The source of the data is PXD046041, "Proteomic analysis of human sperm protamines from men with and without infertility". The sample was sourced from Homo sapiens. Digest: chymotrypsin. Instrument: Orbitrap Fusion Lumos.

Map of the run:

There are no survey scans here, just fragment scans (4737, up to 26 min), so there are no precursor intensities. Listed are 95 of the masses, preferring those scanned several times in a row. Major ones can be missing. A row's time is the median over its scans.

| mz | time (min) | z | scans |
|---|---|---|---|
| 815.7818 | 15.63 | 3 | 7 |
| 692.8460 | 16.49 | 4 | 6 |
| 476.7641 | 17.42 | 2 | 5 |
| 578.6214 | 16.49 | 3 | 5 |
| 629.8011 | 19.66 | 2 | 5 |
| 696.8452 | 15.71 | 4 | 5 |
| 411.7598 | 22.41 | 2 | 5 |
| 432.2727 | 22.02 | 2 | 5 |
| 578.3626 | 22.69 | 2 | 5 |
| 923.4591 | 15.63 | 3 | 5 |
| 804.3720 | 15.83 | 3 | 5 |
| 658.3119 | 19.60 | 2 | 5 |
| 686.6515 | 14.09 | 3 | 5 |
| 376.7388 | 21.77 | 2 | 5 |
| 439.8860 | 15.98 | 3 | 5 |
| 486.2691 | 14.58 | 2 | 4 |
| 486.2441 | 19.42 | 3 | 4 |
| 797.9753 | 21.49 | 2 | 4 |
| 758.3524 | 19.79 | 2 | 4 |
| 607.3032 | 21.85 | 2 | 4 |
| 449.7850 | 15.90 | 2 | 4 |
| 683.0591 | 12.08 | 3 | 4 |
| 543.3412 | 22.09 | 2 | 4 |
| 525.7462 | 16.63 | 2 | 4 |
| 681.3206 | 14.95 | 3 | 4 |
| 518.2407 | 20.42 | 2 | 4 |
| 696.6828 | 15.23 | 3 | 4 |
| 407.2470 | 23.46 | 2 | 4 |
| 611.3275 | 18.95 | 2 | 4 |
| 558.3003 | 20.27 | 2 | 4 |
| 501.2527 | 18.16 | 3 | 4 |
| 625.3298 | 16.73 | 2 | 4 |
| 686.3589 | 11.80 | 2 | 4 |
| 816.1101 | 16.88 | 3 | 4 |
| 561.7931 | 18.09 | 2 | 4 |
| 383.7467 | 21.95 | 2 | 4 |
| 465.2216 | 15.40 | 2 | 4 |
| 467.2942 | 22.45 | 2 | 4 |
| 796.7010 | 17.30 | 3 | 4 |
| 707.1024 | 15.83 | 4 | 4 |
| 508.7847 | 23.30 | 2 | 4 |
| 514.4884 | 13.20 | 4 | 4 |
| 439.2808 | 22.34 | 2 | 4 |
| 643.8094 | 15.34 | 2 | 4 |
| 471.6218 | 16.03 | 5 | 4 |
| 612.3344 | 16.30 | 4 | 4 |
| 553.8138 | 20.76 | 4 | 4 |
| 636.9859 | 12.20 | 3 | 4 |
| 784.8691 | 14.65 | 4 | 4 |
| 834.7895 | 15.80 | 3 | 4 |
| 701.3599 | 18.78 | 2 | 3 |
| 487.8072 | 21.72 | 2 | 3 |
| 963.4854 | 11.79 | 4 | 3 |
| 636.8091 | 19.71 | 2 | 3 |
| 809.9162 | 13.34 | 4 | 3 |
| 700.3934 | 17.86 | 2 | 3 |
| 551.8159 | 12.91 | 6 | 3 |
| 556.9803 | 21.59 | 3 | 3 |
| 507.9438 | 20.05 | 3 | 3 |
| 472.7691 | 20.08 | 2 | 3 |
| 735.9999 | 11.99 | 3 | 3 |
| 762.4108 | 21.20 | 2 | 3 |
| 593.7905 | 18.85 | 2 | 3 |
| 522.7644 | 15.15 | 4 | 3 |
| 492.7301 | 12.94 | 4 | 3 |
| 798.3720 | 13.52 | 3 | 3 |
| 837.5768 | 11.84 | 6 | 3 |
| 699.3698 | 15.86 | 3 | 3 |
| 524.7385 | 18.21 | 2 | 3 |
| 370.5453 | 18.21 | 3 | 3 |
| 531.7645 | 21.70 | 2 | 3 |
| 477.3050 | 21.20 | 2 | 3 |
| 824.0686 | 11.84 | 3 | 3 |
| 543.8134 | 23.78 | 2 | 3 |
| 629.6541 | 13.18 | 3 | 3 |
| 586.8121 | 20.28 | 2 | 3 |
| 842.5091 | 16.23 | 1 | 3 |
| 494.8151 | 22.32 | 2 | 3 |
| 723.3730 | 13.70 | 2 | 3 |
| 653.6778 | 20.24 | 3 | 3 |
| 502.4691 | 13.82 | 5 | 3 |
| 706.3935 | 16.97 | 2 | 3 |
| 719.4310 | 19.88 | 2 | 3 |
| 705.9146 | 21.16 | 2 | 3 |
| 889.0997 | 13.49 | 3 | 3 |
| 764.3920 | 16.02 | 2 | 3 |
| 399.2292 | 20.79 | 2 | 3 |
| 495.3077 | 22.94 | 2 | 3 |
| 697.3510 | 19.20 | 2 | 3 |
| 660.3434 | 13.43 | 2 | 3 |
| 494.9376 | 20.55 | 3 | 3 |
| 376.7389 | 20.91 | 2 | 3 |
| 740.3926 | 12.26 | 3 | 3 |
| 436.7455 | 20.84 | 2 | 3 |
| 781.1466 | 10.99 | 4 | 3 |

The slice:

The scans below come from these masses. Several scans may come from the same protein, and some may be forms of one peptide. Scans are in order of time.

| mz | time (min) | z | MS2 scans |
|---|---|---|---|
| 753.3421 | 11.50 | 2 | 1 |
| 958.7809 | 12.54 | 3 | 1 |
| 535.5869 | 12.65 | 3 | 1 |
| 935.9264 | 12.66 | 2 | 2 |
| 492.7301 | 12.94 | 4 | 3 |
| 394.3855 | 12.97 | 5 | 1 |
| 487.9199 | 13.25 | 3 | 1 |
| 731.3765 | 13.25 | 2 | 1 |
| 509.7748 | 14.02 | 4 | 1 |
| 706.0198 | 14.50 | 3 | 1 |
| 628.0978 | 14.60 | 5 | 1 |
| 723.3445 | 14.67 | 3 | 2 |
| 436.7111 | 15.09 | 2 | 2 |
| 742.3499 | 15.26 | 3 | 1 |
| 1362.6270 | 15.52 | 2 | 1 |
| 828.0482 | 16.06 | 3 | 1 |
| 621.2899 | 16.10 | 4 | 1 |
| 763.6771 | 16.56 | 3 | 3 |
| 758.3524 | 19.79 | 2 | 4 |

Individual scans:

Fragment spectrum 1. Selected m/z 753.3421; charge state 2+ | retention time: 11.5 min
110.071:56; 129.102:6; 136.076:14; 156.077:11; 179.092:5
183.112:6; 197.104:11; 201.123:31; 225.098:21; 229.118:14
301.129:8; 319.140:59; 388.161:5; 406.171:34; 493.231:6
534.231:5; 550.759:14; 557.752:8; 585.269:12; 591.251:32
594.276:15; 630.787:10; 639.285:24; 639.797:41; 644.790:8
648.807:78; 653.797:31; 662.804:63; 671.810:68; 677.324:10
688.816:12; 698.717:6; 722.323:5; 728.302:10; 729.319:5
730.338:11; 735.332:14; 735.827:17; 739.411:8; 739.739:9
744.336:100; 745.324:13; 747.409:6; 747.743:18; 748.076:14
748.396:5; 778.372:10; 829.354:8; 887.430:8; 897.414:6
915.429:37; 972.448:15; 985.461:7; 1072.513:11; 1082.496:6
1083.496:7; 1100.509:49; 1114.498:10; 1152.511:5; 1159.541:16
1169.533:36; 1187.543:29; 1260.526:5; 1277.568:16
Sequence: EVYERTHGQSHY
How sure: near certain, 99%
Matched peaks: y2 at 319.140; y3 at 406.171; y4 at 534.231; y5 at 591.251; y6 at 728.302; y7 at 829.354; y8 at 985.461; y8^2+ at 493.231; y9 at 1114.498; y9^2+ at 557.752; y10 at 1277.568; y10^2+ at 639.285; y11^2+ at 688.816; b2 at 229.118; b5 at 677.324; b6 at 778.372; b7 at 915.429; b8 at 972.448; b9 at 1100.509; b9^2+ at 550.759; b10 at 1187.543; b10^2+ at 594.276; b11^2+ at 662.804; y2-H2O at 301.129; y3-H2O at 388.161; y10-NH3 at 1260.526; b7-H2O at 897.414; b9-H2O at 1082.496; b10-H2O at 1169.533; b10-H2O^2+ at 585.269; b11-H2O^2+ at 653.797; a2 at 201.123; a7 at 887.430; a9 at 1072.513; a10 at 1159.541; precursor-H2O^2+ at 744.336; internal-SH-CO at 197.104; internal-SH at 225.098; imm H at 110.071; imm Y at 136.076; b9-H2O isotope at 1083.496

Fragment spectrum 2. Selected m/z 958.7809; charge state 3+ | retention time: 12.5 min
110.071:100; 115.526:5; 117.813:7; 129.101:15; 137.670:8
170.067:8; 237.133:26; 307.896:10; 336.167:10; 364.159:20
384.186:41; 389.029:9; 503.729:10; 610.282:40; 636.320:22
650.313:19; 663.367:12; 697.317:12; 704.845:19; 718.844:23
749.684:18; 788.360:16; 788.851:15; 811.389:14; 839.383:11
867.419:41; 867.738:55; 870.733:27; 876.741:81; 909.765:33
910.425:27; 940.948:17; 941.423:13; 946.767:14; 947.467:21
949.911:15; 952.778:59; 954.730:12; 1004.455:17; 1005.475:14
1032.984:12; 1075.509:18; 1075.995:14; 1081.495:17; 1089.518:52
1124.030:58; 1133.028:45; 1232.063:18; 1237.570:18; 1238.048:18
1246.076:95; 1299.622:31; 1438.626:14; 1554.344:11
Sequence: RQQLHGQEQGHHGQEEQGLSPEHVE
How sure: very likely, 90%
Matched peaks: y3 at 384.186; y5 at 610.282; y6 at 697.317; y8 at 867.419; y13 at 1438.626; y14^2+ at 788.360; b5 at 663.367; b11 at 1299.622; b11^2+ at 650.313; b12^2+ at 718.844; b14^2+ at 811.389; b17^2+ at 1004.455; b18^2+ at 1032.984; b19^2+ at 1089.518; b20^2+ at 1133.028; b22^2+ at 1246.076; b20-H2O^2+ at 1124.030; b22-NH3^2+ at 1237.570; precursor-H2O^3+ at 952.778; internal-HV at 237.133; internal-PEH at 364.159; imm H at 110.071

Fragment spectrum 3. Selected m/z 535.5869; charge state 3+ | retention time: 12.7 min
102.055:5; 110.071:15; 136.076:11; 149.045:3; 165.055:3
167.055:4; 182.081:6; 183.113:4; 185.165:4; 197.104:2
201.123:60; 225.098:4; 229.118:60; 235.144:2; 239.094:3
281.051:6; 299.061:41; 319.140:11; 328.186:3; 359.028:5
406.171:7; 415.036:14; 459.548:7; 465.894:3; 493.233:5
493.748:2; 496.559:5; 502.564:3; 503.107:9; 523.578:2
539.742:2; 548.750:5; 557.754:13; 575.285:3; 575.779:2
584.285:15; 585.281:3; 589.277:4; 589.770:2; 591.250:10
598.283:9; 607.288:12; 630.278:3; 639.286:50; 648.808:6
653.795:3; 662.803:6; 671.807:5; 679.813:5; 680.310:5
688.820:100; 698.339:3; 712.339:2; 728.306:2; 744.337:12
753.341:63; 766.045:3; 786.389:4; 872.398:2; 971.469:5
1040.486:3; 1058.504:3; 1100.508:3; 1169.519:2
Compared with scan 1, the neutral mass is about 99.07 Da heavier. Shared peaks include scan 1's y2, y3, y5, y6, y8^2+, y9^2+, y10^2+ and y11^2+. Moved by the same mass, divided by the ion's charge: scan 1's b2 to 328.186 (b3 here), b11^2+ to 712.339 (b12^2+ here).
Sequence: VEVYERTHGQSHY
How sure: near certain, 99%
Matched peaks: y1 at 182.081; y2 at 319.140; y3 at 406.171; y5 at 591.250; y6 at 728.306; y8^2+ at 493.233; y9^2+ at 557.754; y10^2+ at 639.286; y11^2+ at 688.820; y11^3+ at 459.548; y12^2+ at 753.341; y12^3+ at 502.564; b2 at 229.118; b3 at 328.186; b12^2+ at 712.339; y9-H2O^2+ at 548.750; y10-H2O^2+ at 630.278; y11-H2O^2+ at 679.813; y11-NH3^2+ at 680.310; y12-H2O^2+ at 744.337; a2 at 201.123; internal-SH-CO at 197.104; internal-SH at 225.098; imm E at 102.055; imm H at 110.071; imm Y at 136.076

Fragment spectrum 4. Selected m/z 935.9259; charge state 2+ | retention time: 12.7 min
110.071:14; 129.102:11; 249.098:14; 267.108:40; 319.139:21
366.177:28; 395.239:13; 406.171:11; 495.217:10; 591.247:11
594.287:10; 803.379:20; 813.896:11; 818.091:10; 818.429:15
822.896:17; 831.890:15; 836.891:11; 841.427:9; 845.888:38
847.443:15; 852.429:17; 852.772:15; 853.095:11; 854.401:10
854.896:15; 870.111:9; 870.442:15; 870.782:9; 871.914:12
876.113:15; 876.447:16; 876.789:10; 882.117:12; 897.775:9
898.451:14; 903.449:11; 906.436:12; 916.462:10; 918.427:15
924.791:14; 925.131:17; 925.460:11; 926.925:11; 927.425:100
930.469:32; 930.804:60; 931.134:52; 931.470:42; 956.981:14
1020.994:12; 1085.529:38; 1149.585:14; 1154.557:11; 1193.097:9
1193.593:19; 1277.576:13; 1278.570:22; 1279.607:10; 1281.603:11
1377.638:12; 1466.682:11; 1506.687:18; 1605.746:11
Compared with scan 3, this peptide measures about 266.10 Da heavier. The peaks in common include that scan's y2, y3 and y5. Shifted by that mass: that scan's b2 to 495.217 (b4 here), b3 to 594.287 (b5 here).
Sequence: EHVEVYERTHGQSHY
How sure: near certain, 99%
Matched peaks: y2 at 319.139; y3 at 406.171; y5 at 591.247; y10 at 1277.576; b2 at 267.108; b3 at 366.177; b4 at 495.217; b5 at 594.287; b2-H2O at 249.098; precursor-H2O^2+ at 926.925; imm H at 110.071

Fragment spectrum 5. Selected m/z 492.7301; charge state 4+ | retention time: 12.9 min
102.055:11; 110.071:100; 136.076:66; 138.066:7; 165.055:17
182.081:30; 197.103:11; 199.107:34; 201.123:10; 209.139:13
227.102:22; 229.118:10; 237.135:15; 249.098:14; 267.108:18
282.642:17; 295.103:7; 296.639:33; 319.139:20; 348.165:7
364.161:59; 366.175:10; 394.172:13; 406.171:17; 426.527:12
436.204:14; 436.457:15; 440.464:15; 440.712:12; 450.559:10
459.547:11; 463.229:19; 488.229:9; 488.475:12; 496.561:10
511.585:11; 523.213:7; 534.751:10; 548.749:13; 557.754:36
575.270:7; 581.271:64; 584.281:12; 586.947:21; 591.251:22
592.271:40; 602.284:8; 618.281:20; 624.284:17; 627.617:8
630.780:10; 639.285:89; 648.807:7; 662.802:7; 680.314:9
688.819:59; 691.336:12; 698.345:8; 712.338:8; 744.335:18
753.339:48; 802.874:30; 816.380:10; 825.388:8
Relative to scan 4, the neutral mass is about 97.05 Da heavier. Shared peaks include that scan's y2, y3 and y5. Moved by the same mass: scan 4's b2 to 364.161 (b3 here), b3 to 463.229 (b4 here), b4 to 592.271 (b5 here), b5 to 691.336 (b6 here).
Sequence: PEHVEVYERTHGQSHY
How sure: near certain, 99%
Matched peaks: y1 at 182.081; y2 at 319.139; y3 at 406.171; y5 at 591.251; y9^2+ at 557.754; y10^2+ at 639.285; y10^3+ at 426.527; y11^2+ at 688.819; y11^3+ at 459.547; y12^2+ at 753.339; y13^2+ at 802.874; y14^3+ at 581.271; y14^4+ at 436.204; y15^3+ at 624.284; b2 at 227.102; b3 at 364.161; b4 at 463.229; b5 at 592.271; b5^2+ at 296.639; b6 at 691.336; b14^2+ at 825.388; y9-H2O^2+ at 548.749; y12-H2O^2+ at 744.335; b14-H2O^2+ at 816.380; a2 at 199.107; precursor-H2O^4+ at 488.229; precursor-NH3^4+ at 488.475; internal-VE-CO at 201.123; internal-HV-CO at 209.139; internal-VE at 229.118; internal-HV at 237.135; internal-EH-H2O at 249.098; internal-EH at 267.108; internal-EHV-H2O at 348.165; internal-EHV at 366.175; imm E at 102.055; imm H at 110.071; imm Y at 136.076; y14^4+ isotope at 436.457

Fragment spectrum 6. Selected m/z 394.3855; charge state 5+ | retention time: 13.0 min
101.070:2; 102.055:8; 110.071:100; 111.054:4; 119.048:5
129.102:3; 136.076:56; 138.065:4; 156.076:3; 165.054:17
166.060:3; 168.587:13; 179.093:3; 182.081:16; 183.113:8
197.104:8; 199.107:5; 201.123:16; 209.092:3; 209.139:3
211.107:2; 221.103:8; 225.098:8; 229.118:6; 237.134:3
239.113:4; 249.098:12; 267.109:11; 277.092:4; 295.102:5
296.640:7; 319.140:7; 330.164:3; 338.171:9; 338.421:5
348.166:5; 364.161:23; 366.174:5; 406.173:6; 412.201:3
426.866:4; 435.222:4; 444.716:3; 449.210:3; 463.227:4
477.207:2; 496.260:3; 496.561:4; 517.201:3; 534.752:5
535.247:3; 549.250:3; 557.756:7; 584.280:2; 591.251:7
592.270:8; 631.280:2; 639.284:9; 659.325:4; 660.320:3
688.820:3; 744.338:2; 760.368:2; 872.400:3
Same neutral mass as scan 5, at another charge and at about the same time. Shared peaks include scan 5's b5^2+, y1, y2, y3, y5, y9^2+, y10^2+ and y11^2+.
Sequence: PEHVEVYERTHGQSHY
How sure: near certain, 99%
Matched peaks: y1 at 182.081; y2 at 319.140; y3 at 406.173; y5 at 591.251; y9^2+ at 557.756; y10^2+ at 639.284; y11^2+ at 688.820; b3 at 364.161; b4 at 463.227; b5 at 592.270; b5^2+ at 296.640; y4-NH3 at 517.201; y12-H2O^2+ at 744.338; b2-H2O at 209.092; a2 at 199.107; internal-SH-CO at 197.104; internal-VE-CO at 201.123; internal-HV-CO at 209.139; internal-VE-H2O at 211.107; internal-TH-H2O at 221.103; internal-SH at 225.098; internal-VE at 229.118; internal-HV at 237.134; internal-TH at 239.113; internal-EH-H2O at 249.098; internal-EH at 267.109; internal-EHV-H2O at 348.166; internal-EHV at 366.174; internal-YER at 449.210; imm Q at 101.070; imm E at 102.055; imm H at 110.071; imm Y at 136.076

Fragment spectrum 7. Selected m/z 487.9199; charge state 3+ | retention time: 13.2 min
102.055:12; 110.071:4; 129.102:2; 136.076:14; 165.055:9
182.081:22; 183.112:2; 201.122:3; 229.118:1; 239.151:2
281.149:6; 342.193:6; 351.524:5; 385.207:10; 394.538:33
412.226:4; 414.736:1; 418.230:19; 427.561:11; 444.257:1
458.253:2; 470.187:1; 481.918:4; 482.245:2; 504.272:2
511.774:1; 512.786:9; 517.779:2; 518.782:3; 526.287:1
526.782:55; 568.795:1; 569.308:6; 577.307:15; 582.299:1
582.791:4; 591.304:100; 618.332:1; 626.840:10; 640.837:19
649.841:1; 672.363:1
Sequence: VRSLSERSHEVY
How sure: near certain, 99%
Matched peaks: y1 at 182.081; y2 at 281.149; b6 at 672.363; b7^2+ at 414.736; b8^2+ at 458.253; b9^2+ at 526.782; b10^2+ at 591.304; b11^2+ at 640.837; b2-NH3 at 239.151; b9-H2O^2+ at 517.779; b10-H2O^2+ at 582.299; b10-NH3^2+ at 582.791; precursor-H2O^3+ at 481.918; precursor-NH3^3+ at 482.245; internal-SL-H2O at 183.112; internal-SL at 201.122; internal-EV at 229.118; internal-RSLS at 444.257; imm E at 102.055; imm H at 110.071; imm Y at 136.076

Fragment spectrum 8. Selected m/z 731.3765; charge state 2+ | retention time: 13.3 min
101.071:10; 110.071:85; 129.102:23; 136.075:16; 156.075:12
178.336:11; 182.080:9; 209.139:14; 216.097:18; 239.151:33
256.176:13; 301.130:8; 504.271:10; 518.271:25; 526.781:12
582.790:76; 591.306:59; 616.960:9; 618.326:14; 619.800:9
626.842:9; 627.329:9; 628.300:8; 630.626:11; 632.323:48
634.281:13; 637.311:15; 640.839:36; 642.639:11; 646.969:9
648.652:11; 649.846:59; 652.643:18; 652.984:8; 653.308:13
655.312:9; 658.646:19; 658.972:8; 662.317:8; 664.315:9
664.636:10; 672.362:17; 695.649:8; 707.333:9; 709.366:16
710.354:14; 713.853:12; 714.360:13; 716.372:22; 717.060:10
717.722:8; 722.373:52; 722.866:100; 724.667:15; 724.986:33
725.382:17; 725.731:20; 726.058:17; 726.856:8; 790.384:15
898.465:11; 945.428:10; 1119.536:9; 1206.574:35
Same neutral mass as scan 7, in a different charge state and at about the same time. Shared peaks include that scan's b6, b9^2+, b10^2+, b11^2+ and y1.
Sequence: VRSLSERSHEVY
How sure: near certain, 99%
Matched peaks: y1 at 182.080; y5 at 634.281; y6 at 790.384; y9 at 1119.536; y10 at 1206.574; b2 at 256.176; b6 at 672.362; b9^2+ at 526.781; b10^2+ at 591.306; b11^2+ at 640.839; b2-NH3 at 239.151; b8-NH3 at 898.465; b9-NH3^2+ at 518.271; b10-NH3^2+ at 582.790; b11-NH3^2+ at 632.323; precursor-H2O^2+ at 722.373; precursor-NH3^2+ at 722.866; imm H at 110.071; imm Y at 136.075

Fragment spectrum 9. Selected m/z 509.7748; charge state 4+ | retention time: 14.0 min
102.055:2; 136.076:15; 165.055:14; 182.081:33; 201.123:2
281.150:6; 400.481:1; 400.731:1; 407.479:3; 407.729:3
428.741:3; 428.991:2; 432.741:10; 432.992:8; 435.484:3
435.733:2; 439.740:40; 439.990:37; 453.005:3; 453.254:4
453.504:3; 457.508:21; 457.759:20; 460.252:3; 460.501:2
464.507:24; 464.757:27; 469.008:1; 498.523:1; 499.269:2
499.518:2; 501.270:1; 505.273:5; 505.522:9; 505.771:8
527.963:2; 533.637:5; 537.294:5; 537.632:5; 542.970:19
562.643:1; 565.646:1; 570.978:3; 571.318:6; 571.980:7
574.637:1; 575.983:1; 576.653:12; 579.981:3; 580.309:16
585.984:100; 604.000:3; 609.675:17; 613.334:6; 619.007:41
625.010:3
Sequence: VRYRVRSLSERSHEVY
How sure: toss-up, 60%
Competing matches: none of these, toss-up, 40%
Matched peaks: y1 at 182.081; y2 at 281.150; b13^3+ at 542.970; b14^3+ at 585.984; b15^3+ at 619.007; precursor-H2O^4+ at 505.273; precursor-NH3^4+ at 505.522; imm E at 102.055; imm Y at 136.076; precursor-NH3^4+ isotope at 505.771

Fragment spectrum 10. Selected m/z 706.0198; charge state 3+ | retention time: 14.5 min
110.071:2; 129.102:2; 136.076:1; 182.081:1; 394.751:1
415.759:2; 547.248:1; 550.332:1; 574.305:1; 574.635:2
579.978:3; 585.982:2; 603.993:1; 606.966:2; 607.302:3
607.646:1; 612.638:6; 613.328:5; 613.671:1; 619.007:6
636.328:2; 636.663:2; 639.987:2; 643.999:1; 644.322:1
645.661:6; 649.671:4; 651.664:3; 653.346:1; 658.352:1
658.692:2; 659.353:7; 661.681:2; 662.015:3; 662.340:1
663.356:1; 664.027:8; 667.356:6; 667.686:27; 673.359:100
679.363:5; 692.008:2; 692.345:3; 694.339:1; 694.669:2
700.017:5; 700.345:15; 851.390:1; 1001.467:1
Sequence: VRYRVRSLS[Phospho]ERSHEVY
How sure: toss-up, 40%
Competing matches: VRYRVRS[Phospho]LSERSHEVY, long shot, 15%; VRYRVRSLSERS[Phospho]HEVY, long shot, 10%; none of these, long shot, 35%
These differ only in where the modification sits.
Matched peaks for the first candidate: y1 at 182.081; y4 at 547.248; b6^2+ at 415.759; b9-H3PO4^2+ at 550.332; precursor-H3PO4^3+ at 673.359; precursor-H2O^3+ at 700.017; precursor-NH3^3+ at 700.345; imm H at 110.071; imm Y at 136.076

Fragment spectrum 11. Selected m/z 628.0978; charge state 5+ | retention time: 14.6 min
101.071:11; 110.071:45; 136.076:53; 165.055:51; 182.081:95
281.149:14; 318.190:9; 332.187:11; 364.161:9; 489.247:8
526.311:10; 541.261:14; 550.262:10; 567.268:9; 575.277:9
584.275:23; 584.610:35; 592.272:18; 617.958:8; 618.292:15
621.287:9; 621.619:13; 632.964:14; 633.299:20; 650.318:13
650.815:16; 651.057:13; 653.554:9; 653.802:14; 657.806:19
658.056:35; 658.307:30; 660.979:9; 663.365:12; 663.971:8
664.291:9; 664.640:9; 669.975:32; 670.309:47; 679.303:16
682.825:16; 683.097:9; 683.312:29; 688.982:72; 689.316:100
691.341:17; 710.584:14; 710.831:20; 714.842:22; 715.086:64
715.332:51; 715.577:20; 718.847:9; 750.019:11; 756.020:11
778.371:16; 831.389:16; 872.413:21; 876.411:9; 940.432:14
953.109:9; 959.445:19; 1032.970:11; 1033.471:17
Against scan 2, the neutral mass is about 262.13 Da heavier. Recurring here: that scan's b5, b11^2+, b12^2+ and b18^2+. Shifted by that mass: that scan's y5 to 872.413 (y7 here), y6 to 959.445 (y8 here).
Sequence: RQQLHGQEQGHHGQEEQGLSPEHVEVY
How sure: near certain, 99%
Matched peaks: y1 at 182.081; y2 at 281.149; y7 at 872.413; y8 at 959.445; b4 at 526.311; b5 at 663.365; b5^2+ at 332.187; b8^2+ at 489.247; b11^2+ at 650.318; b12^2+ at 718.847; b14^3+ at 541.261; b15^3+ at 584.275; b16^2+ at 940.432; b17^3+ at 669.975; b18^2+ at 1032.970; b18^3+ at 688.982; internal-PEH at 364.161; internal-PEHVE at 592.272; internal-PEHVEV at 691.341; imm Q at 101.071; imm H at 110.071; imm Y at 136.076; b15^3+ isotope at 584.610; b11^2+ isotope at 650.815; b17^3+ isotope at 670.309; b18^3+ isotope at 689.316; b18^2+ isotope at 1033.471

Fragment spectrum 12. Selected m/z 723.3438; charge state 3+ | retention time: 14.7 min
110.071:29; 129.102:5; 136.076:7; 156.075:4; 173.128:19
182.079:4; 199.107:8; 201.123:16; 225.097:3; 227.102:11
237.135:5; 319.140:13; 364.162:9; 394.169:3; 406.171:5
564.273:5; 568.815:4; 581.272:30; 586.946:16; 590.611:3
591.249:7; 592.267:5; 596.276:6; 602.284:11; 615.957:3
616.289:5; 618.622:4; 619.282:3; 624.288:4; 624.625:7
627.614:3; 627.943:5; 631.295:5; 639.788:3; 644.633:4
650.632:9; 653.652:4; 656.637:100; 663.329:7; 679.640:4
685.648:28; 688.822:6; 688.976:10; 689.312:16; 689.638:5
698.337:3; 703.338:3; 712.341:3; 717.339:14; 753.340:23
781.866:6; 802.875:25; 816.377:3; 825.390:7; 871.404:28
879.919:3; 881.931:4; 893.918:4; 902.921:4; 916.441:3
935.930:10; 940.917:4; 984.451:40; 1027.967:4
Relative to scan 5, this peptide measures about 200.12 Da heavier. Recurring here: that scan's y1, y2, y3, y5, y11^2+, y12^2+, y13^2+ and y15^3+. Shifted by that mass: that scan's b3 to 564.273 (b5 here).
Sequence: LSPEHVEVYERTHGQSHY
How sure: near certain, 99%
Matched peaks: y1 at 182.079; y2 at 319.140; y3 at 406.171; y5 at 591.249; y11^2+ at 688.822; y12^2+ at 753.340; y13^2+ at 802.875; y14^2+ at 871.404; y15^2+ at 935.930; y15^3+ at 624.288; y16^2+ at 984.451; y16^3+ at 656.637; y17^2+ at 1027.967; y17^3+ at 685.648; b2 at 201.123; b5 at 564.273; b15^2+ at 881.931; b12-NH3^2+ at 712.341; b16-H2O^2+ at 916.441; a2 at 173.128; precursor-H2O^3+ at 717.339; internal-PE-CO at 199.107; internal-SH at 225.097; internal-PE at 227.102; internal-HV at 237.135; internal-PEH at 364.162; internal-PEHVE at 592.267; imm H at 110.071; imm Y at 136.076; y15^3+ isotope at 624.625

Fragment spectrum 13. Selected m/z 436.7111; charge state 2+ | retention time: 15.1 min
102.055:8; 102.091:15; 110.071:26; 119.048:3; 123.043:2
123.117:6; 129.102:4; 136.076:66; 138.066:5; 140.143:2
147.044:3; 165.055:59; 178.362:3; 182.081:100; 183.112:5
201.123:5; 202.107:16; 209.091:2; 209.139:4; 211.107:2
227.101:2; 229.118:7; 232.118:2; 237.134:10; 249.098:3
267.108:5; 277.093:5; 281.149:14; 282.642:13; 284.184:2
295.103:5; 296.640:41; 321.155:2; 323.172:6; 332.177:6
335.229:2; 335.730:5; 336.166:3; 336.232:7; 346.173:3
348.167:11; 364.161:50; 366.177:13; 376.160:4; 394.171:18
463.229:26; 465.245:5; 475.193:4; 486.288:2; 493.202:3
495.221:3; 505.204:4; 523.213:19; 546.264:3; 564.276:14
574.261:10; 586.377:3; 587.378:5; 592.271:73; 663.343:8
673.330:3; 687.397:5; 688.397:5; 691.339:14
Relative to scan 6, this peptide measures about 1095.48 Da lighter. Recurring here: that scan's b3, b4, b5, b5^2+ and y1.
Sequence: PEHVEVY
How sure: near certain, 98%
Matched peaks: y1 at 182.081; y2 at 281.149; b2 at 227.101; b3 at 364.161; b4 at 463.229; b4^2+ at 232.118; b5 at 592.271; b5^2+ at 296.640; b6 at 691.339; b6^2+ at 346.173; b2-H2O at 209.091; b5-H2O at 574.261; b6-H2O at 673.330; a3 at 336.166; a5 at 564.276; a6 at 663.343; internal-VE-CO at 201.123; internal-HV-CO at 209.139; internal-VE-H2O at 211.107; internal-VE at 229.118; internal-HV at 237.134; internal-EH-H2O at 249.098; internal-EH at 267.108; internal-EHV-H2O at 348.167; internal-EHV at 366.177; internal-HVEV at 465.245; internal-EHVE at 495.221; imm E at 102.055; imm H at 110.071; imm Y at 136.076

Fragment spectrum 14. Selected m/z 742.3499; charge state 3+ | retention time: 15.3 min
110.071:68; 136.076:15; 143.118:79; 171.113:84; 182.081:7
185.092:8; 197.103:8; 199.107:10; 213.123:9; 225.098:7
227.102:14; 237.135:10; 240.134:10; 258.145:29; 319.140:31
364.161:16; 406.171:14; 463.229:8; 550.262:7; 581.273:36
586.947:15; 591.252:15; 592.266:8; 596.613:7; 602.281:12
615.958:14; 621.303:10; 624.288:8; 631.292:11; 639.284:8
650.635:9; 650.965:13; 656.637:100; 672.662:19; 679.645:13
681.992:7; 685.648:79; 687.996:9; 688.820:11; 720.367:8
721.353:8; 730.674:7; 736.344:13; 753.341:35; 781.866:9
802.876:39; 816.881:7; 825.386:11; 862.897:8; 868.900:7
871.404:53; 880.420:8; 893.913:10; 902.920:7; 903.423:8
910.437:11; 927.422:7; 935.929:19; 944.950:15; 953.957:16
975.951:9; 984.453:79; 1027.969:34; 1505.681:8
Against scan 12, this peptide measures about 57.02 Da heavier. The peaks in common include that scan's y12^2+, y13^2+, y14^2+, y15^2+, y16^2+, y16^3+, y17^2+ and y17^3+. Moved by the same mass, divided by the ion's charge: that scan's b2 to 258.145 (b3 here), b5 to 621.303 (b6 here), b15^2+ to 910.437 (b16^2+ here).
Sequence: GLSPEHVEVYERTHGQSHY
How sure: near certain, 99%
Matched peaks: y1 at 182.081; y2 at 319.140; y3 at 406.171; y5 at 591.252; y10^2+ at 639.284; y11^2+ at 688.820; y12 at 1505.681; y12^2+ at 753.341; y13^2+ at 802.876; y14^2+ at 871.404; y15^2+ at 935.929; y16^2+ at 984.453; y16^3+ at 656.637; y17^2+ at 1027.969; y17^3+ at 685.648; b2 at 171.113; b3 at 258.145; b6 at 621.303; b7 at 720.367; b16^2+ at 910.437; b17^2+ at 953.957; y14-NH3^2+ at 862.897; b3-H2O at 240.134; b17-H2O^2+ at 944.950; a2 at 143.118; precursor-H2O^3+ at 736.344; internal-SP at 185.092; internal-SH-CO at 197.103; internal-PE-CO at 199.107; internal-SH at 225.098; internal-PE at 227.102; internal-HV at 237.135; internal-PEH at 364.161; internal-PEHV at 463.229; internal-YERT at 550.262; imm H at 110.071; imm Y at 136.076

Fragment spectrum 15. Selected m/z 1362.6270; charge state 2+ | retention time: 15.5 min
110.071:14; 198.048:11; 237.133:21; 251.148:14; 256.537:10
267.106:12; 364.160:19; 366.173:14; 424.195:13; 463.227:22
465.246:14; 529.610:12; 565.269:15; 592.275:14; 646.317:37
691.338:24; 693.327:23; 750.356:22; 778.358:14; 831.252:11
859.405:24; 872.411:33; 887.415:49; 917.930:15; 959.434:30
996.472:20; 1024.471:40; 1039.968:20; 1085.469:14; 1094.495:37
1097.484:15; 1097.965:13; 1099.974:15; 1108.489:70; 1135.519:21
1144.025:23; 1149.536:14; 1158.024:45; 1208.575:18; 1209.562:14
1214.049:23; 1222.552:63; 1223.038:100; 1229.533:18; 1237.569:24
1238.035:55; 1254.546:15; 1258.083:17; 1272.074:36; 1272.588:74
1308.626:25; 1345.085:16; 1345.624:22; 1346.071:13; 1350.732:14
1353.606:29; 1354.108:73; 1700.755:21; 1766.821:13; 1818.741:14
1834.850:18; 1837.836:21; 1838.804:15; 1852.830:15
Compared with scan 11, this peptide measures about 412.21 Da lighter. Recurring here: that scan's y7 and y8. Shifted by that mass: that scan's b5 to 251.148 (b2 here).
Sequence: LHGQEQGHHGQEEQGLSPEHVEVY
How sure: near certain, 99%
Matched peaks: y5 at 646.317; y7 at 872.411; y8 at 959.434; y15 at 1700.755; y16 at 1837.836; y22^2+ at 1237.569; b2 at 251.148; b5 at 565.269; b6 at 693.327; b7 at 750.356; b8 at 887.415; b9 at 1024.471; b11 at 1209.562; b17 at 1852.830; b19^2+ at 1039.968; b20^2+ at 1108.489; b21^2+ at 1158.024; b22^2+ at 1222.552; b23^2+ at 1272.074; b17-H2O at 1834.850; b17-H2O^2+ at 917.930; b20-NH3^2+ at 1099.974; b21-NH3^2+ at 1149.536; b22-NH3^2+ at 1214.049; a9 at 996.472; precursor-H2O^2+ at 1353.606; precursor-NH3^2+ at 1354.108; internal-HV at 237.133; internal-EH at 267.106; internal-PEH at 364.160; internal-EHV at 366.173; internal-PEHV at 463.227; internal-HVEV at 465.246; internal-PEHVE at 592.275; internal-PEHVEV at 691.338; imm H at 110.071

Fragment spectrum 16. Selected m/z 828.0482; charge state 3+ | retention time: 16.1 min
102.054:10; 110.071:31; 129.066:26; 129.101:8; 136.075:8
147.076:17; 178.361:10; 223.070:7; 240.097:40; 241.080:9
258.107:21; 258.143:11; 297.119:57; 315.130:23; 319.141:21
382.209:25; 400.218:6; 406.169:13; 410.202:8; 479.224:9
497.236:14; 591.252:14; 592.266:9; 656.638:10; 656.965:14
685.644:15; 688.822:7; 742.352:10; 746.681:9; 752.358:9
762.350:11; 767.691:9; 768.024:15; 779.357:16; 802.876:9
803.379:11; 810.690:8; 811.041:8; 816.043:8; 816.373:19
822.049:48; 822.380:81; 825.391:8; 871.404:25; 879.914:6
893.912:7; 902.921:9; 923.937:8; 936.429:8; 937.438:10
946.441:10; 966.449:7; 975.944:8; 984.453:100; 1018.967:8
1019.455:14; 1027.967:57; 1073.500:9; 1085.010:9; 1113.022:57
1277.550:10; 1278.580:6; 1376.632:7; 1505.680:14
Compared with scan 14, this peptide measures about 257.09 Da heavier. Shared peaks include that scan's y3, y5, y11^2+, y12, y13^2+, y14^2+, y16^2+ and y17^2+. Moved by the same mass, divided by the ion's charge: that scan's y16^3+ to 742.352 (y19^3+ here).
Sequence: EQGLSPEHVEVYERTHGQSHY
How sure: near certain, 99%
Matched peaks: y2 at 319.141; y3 at 406.169; y5 at 591.252; y11 at 1376.632; y11^2+ at 688.822; y12 at 1505.680; y13^2+ at 802.876; y14^2+ at 871.404; y16^2+ at 984.453; y17^2+ at 1027.967; y19^2+ at 1113.022; y19^3+ at 742.352; b2 at 258.107; b3 at 315.130; b16^2+ at 946.441; y16-NH3^2+ at 975.944; y17-H2O^2+ at 1018.967; y17-NH3^2+ at 1019.455; b2-H2O at 240.097; b2-NH3 at 241.080; b3-H2O at 297.119; b4-H2O at 410.202; b5-H2O at 497.236; b16-H2O^2+ at 937.438; b17-NH3^2+ at 966.449; b19-H2O^2+ at 1073.500; a1 at 102.054; precursor-H2O^3+ at 822.049; precursor-NH3^3+ at 822.380; internal-GLS at 258.143; imm H at 110.071; imm Y at 136.075; y13^2+ isotope at 803.379

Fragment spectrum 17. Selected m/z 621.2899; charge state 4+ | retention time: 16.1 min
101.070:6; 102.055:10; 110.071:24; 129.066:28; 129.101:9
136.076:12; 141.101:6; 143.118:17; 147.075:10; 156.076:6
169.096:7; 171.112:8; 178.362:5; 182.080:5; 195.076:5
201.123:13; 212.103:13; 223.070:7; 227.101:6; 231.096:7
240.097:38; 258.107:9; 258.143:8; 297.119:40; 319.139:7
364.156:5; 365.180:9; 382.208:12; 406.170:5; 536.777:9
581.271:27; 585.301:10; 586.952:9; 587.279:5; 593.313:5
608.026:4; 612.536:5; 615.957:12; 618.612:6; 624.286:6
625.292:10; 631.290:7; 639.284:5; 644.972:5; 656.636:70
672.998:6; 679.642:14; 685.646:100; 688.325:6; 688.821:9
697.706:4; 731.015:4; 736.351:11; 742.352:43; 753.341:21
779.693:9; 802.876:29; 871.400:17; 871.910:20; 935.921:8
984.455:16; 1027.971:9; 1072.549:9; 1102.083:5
The same neutral mass as scan 16, at another charge and at about the same time. Shared peaks include that scan's y2, y3, y11^2+, y13^2+, y14^2+, y16^2+, y17^2+ and y19^3+.
Sequence: EQGLSPEHVEVYERTHGQSHY
How sure: near certain, 99%
Matched peaks: y1 at 182.080; y2 at 319.139; y3 at 406.170; y10^2+ at 639.284; y11^2+ at 688.821; y12^2+ at 753.341; y13^2+ at 802.876; y14^2+ at 871.400; y14^3+ at 581.271; y15^2+ at 935.921; y15^3+ at 624.286; y16^2+ at 984.455; y16^3+ at 656.636; y17^2+ at 1027.971; y17^3+ at 685.646; y19^3+ at 742.352; b2 at 258.107; b2-H2O at 240.097; b3-H2O at 297.119; a1 at 102.055; internal-GL-CO at 143.118; internal-GL at 171.112; internal-LS at 201.123; internal-PE at 227.101; internal-GLS at 258.143; imm Q at 101.070; imm H at 110.071; imm Y at 136.076

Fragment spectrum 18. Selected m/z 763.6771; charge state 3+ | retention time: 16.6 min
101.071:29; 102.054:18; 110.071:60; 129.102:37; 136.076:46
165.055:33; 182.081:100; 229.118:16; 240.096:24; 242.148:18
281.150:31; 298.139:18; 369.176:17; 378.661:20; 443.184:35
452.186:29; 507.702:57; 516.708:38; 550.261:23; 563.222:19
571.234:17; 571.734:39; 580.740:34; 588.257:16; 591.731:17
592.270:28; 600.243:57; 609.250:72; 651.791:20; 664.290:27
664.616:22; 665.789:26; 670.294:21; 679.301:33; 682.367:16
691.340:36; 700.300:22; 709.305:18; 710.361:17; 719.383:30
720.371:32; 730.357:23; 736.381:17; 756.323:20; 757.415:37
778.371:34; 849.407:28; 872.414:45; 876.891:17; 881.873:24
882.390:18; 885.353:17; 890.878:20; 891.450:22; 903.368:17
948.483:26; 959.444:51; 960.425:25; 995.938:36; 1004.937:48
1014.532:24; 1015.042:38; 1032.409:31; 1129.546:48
Compared with scan 15, this peptide measures about 435.23 Da lighter. Shared peaks include scan 15's y7 and y8. Shifted by that mass, divided by the ion's charge: scan 15's b8 to 452.186 (b4 here), b20^2+ to 890.878 (b16^2+ here), b22^2+ to 1004.937 (b18^2+ here).
Sequence: EQGHHGQEEQGLSPEHVEVY
How sure: near certain, 99%
Matched peaks: y1 at 182.081; y2 at 281.150; y7 at 872.414; y8 at 959.444; y10 at 1129.546; b4 at 452.186; b8 at 903.368; b9 at 1032.409; b9^2+ at 516.708; b10^2+ at 580.740; b11^2+ at 609.250; b12^2+ at 665.789; b13^2+ at 709.305; b16^2+ at 890.878; b18^2+ at 1004.937; b2-H2O at 240.096; b5-H2O at 571.234; b7-H2O^2+ at 378.661; b8-H2O at 885.353; b8-H2O^2+ at 443.184; b9-H2O^2+ at 507.702; b10-H2O^2+ at 571.734; b11-H2O^2+ at 600.243; b13-H2O^2+ at 700.300; b16-H2O^2+ at 881.873; b18-H2O^2+ at 995.938; a1 at 102.054; internal-VE at 229.118; internal-PEHVE at 592.270; internal-PEHVEV at 691.340; imm Q at 101.071; imm H at 110.071; imm Y at 136.076

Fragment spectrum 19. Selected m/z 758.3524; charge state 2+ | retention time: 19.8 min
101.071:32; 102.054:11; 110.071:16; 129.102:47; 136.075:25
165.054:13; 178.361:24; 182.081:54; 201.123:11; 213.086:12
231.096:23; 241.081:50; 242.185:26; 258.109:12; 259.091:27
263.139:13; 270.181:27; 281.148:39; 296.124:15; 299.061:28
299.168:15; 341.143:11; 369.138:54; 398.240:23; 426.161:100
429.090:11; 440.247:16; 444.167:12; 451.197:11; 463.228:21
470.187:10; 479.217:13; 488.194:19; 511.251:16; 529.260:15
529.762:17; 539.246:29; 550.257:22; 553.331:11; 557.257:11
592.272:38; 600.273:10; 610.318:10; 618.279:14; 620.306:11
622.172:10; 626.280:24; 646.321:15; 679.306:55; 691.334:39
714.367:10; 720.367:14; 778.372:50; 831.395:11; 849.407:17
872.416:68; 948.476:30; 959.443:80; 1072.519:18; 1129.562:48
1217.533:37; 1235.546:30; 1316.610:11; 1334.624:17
Relative to scan 13, this peptide measures about 643.28 Da heavier. Recurring here: scan 13's y1 and y2. Moved by the same mass, divided by the ion's charge: that scan's b5 to 1235.546 (b11 here), b5^2+ to 618.279 (b11^2+ here), b6 to 1334.624 (b12 here).
Sequence: EEQGLSPEHVEVY
How sure: near certain, 99%
Matched peaks: y1 at 182.081; y2 at 281.148; y5 at 646.321; y7 at 872.416; y8 at 959.443; y9 at 1072.519; y10 at 1129.562; b2 at 259.091; b4 at 444.167; b5 at 557.257; b11 at 1235.546; b11^2+ at 618.279; b12 at 1334.624; y2-H2O at 263.139; y11-H2O^2+ at 620.306; b2-H2O at 241.081; b3-H2O at 369.138; b4-H2O at 426.161; b5-H2O at 539.246; b6-H2O at 626.280; b11-H2O at 1217.533; b12-H2O at 1316.610; a1 at 102.054; a2 at 231.096; a5 at 529.260; internal-LS at 201.123; internal-EQ at 258.109; internal-QGL at 299.168; internal-PEHV at 463.228; internal-PEHVE at 592.272; internal-PEHVEV at 691.334; imm Q at 101.071; imm H at 110.071; imm Y at 136.075

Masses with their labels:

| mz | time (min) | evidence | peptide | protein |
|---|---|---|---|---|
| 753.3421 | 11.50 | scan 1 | EVYERTHGQSHY | PRM2 |
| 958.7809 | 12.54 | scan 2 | RQQLHGQEQGHHGQEEQGLSPEHVE | PRM2 |
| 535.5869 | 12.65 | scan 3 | VEVYERTHGQSHY | PRM2 |
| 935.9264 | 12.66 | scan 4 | EHVEVYERTHGQSHY | PRM2 |
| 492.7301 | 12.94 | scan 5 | PEHVEVYERTHGQSHY | PRM2 |
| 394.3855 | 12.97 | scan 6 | PEHVEVYERTHGQSHY | PRM2 |
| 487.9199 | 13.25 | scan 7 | VRSLSERSHEVY | PRM2 |
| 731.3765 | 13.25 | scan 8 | VRSLSERSHEVY | PRM2 |
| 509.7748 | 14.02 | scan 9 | VRYRVRSLSERSHEVY (uncertain) | PRM2, if the peptide is right |
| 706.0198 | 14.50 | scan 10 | VRYRVRSLS[Phospho]ERSHEVY (only a guess) | PRM2, if the peptide is right |
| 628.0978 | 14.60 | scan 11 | RQQLHGQEQGHHGQEEQGLSPEHVEVY | PRM2 |
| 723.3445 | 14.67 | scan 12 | LSPEHVEVYERTHGQSHY | PRM2 |
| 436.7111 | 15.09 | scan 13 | PEHVEVY | PRM2 |
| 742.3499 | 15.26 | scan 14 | GLSPEHVEVYERTHGQSHY | PRM2 |
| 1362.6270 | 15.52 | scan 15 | LHGQEQGHHGQEEQGLSPEHVEVY | PRM2 |
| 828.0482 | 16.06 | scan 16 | EQGLSPEHVEVYERTHGQSHY | PRM2 |
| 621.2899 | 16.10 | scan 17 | EQGLSPEHVEVYERTHGQSHY | PRM2 |
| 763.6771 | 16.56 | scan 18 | EQGHHGQEEQGLSPEHVEVY | PRM2 |
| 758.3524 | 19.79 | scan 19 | EEQGLSPEHVEVY | PRM2 |

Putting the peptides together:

- Scans 1, 2, 3, 4, 5, 6, 7, 8, 11, 12, 13, 14, 15, 16, 17, 18 and 19: 14 peptides of Protamine-2 (PRM2, P04554). These scans cover residues 6-53 of its 102 residues. Scans 9 and 10 may belong here too.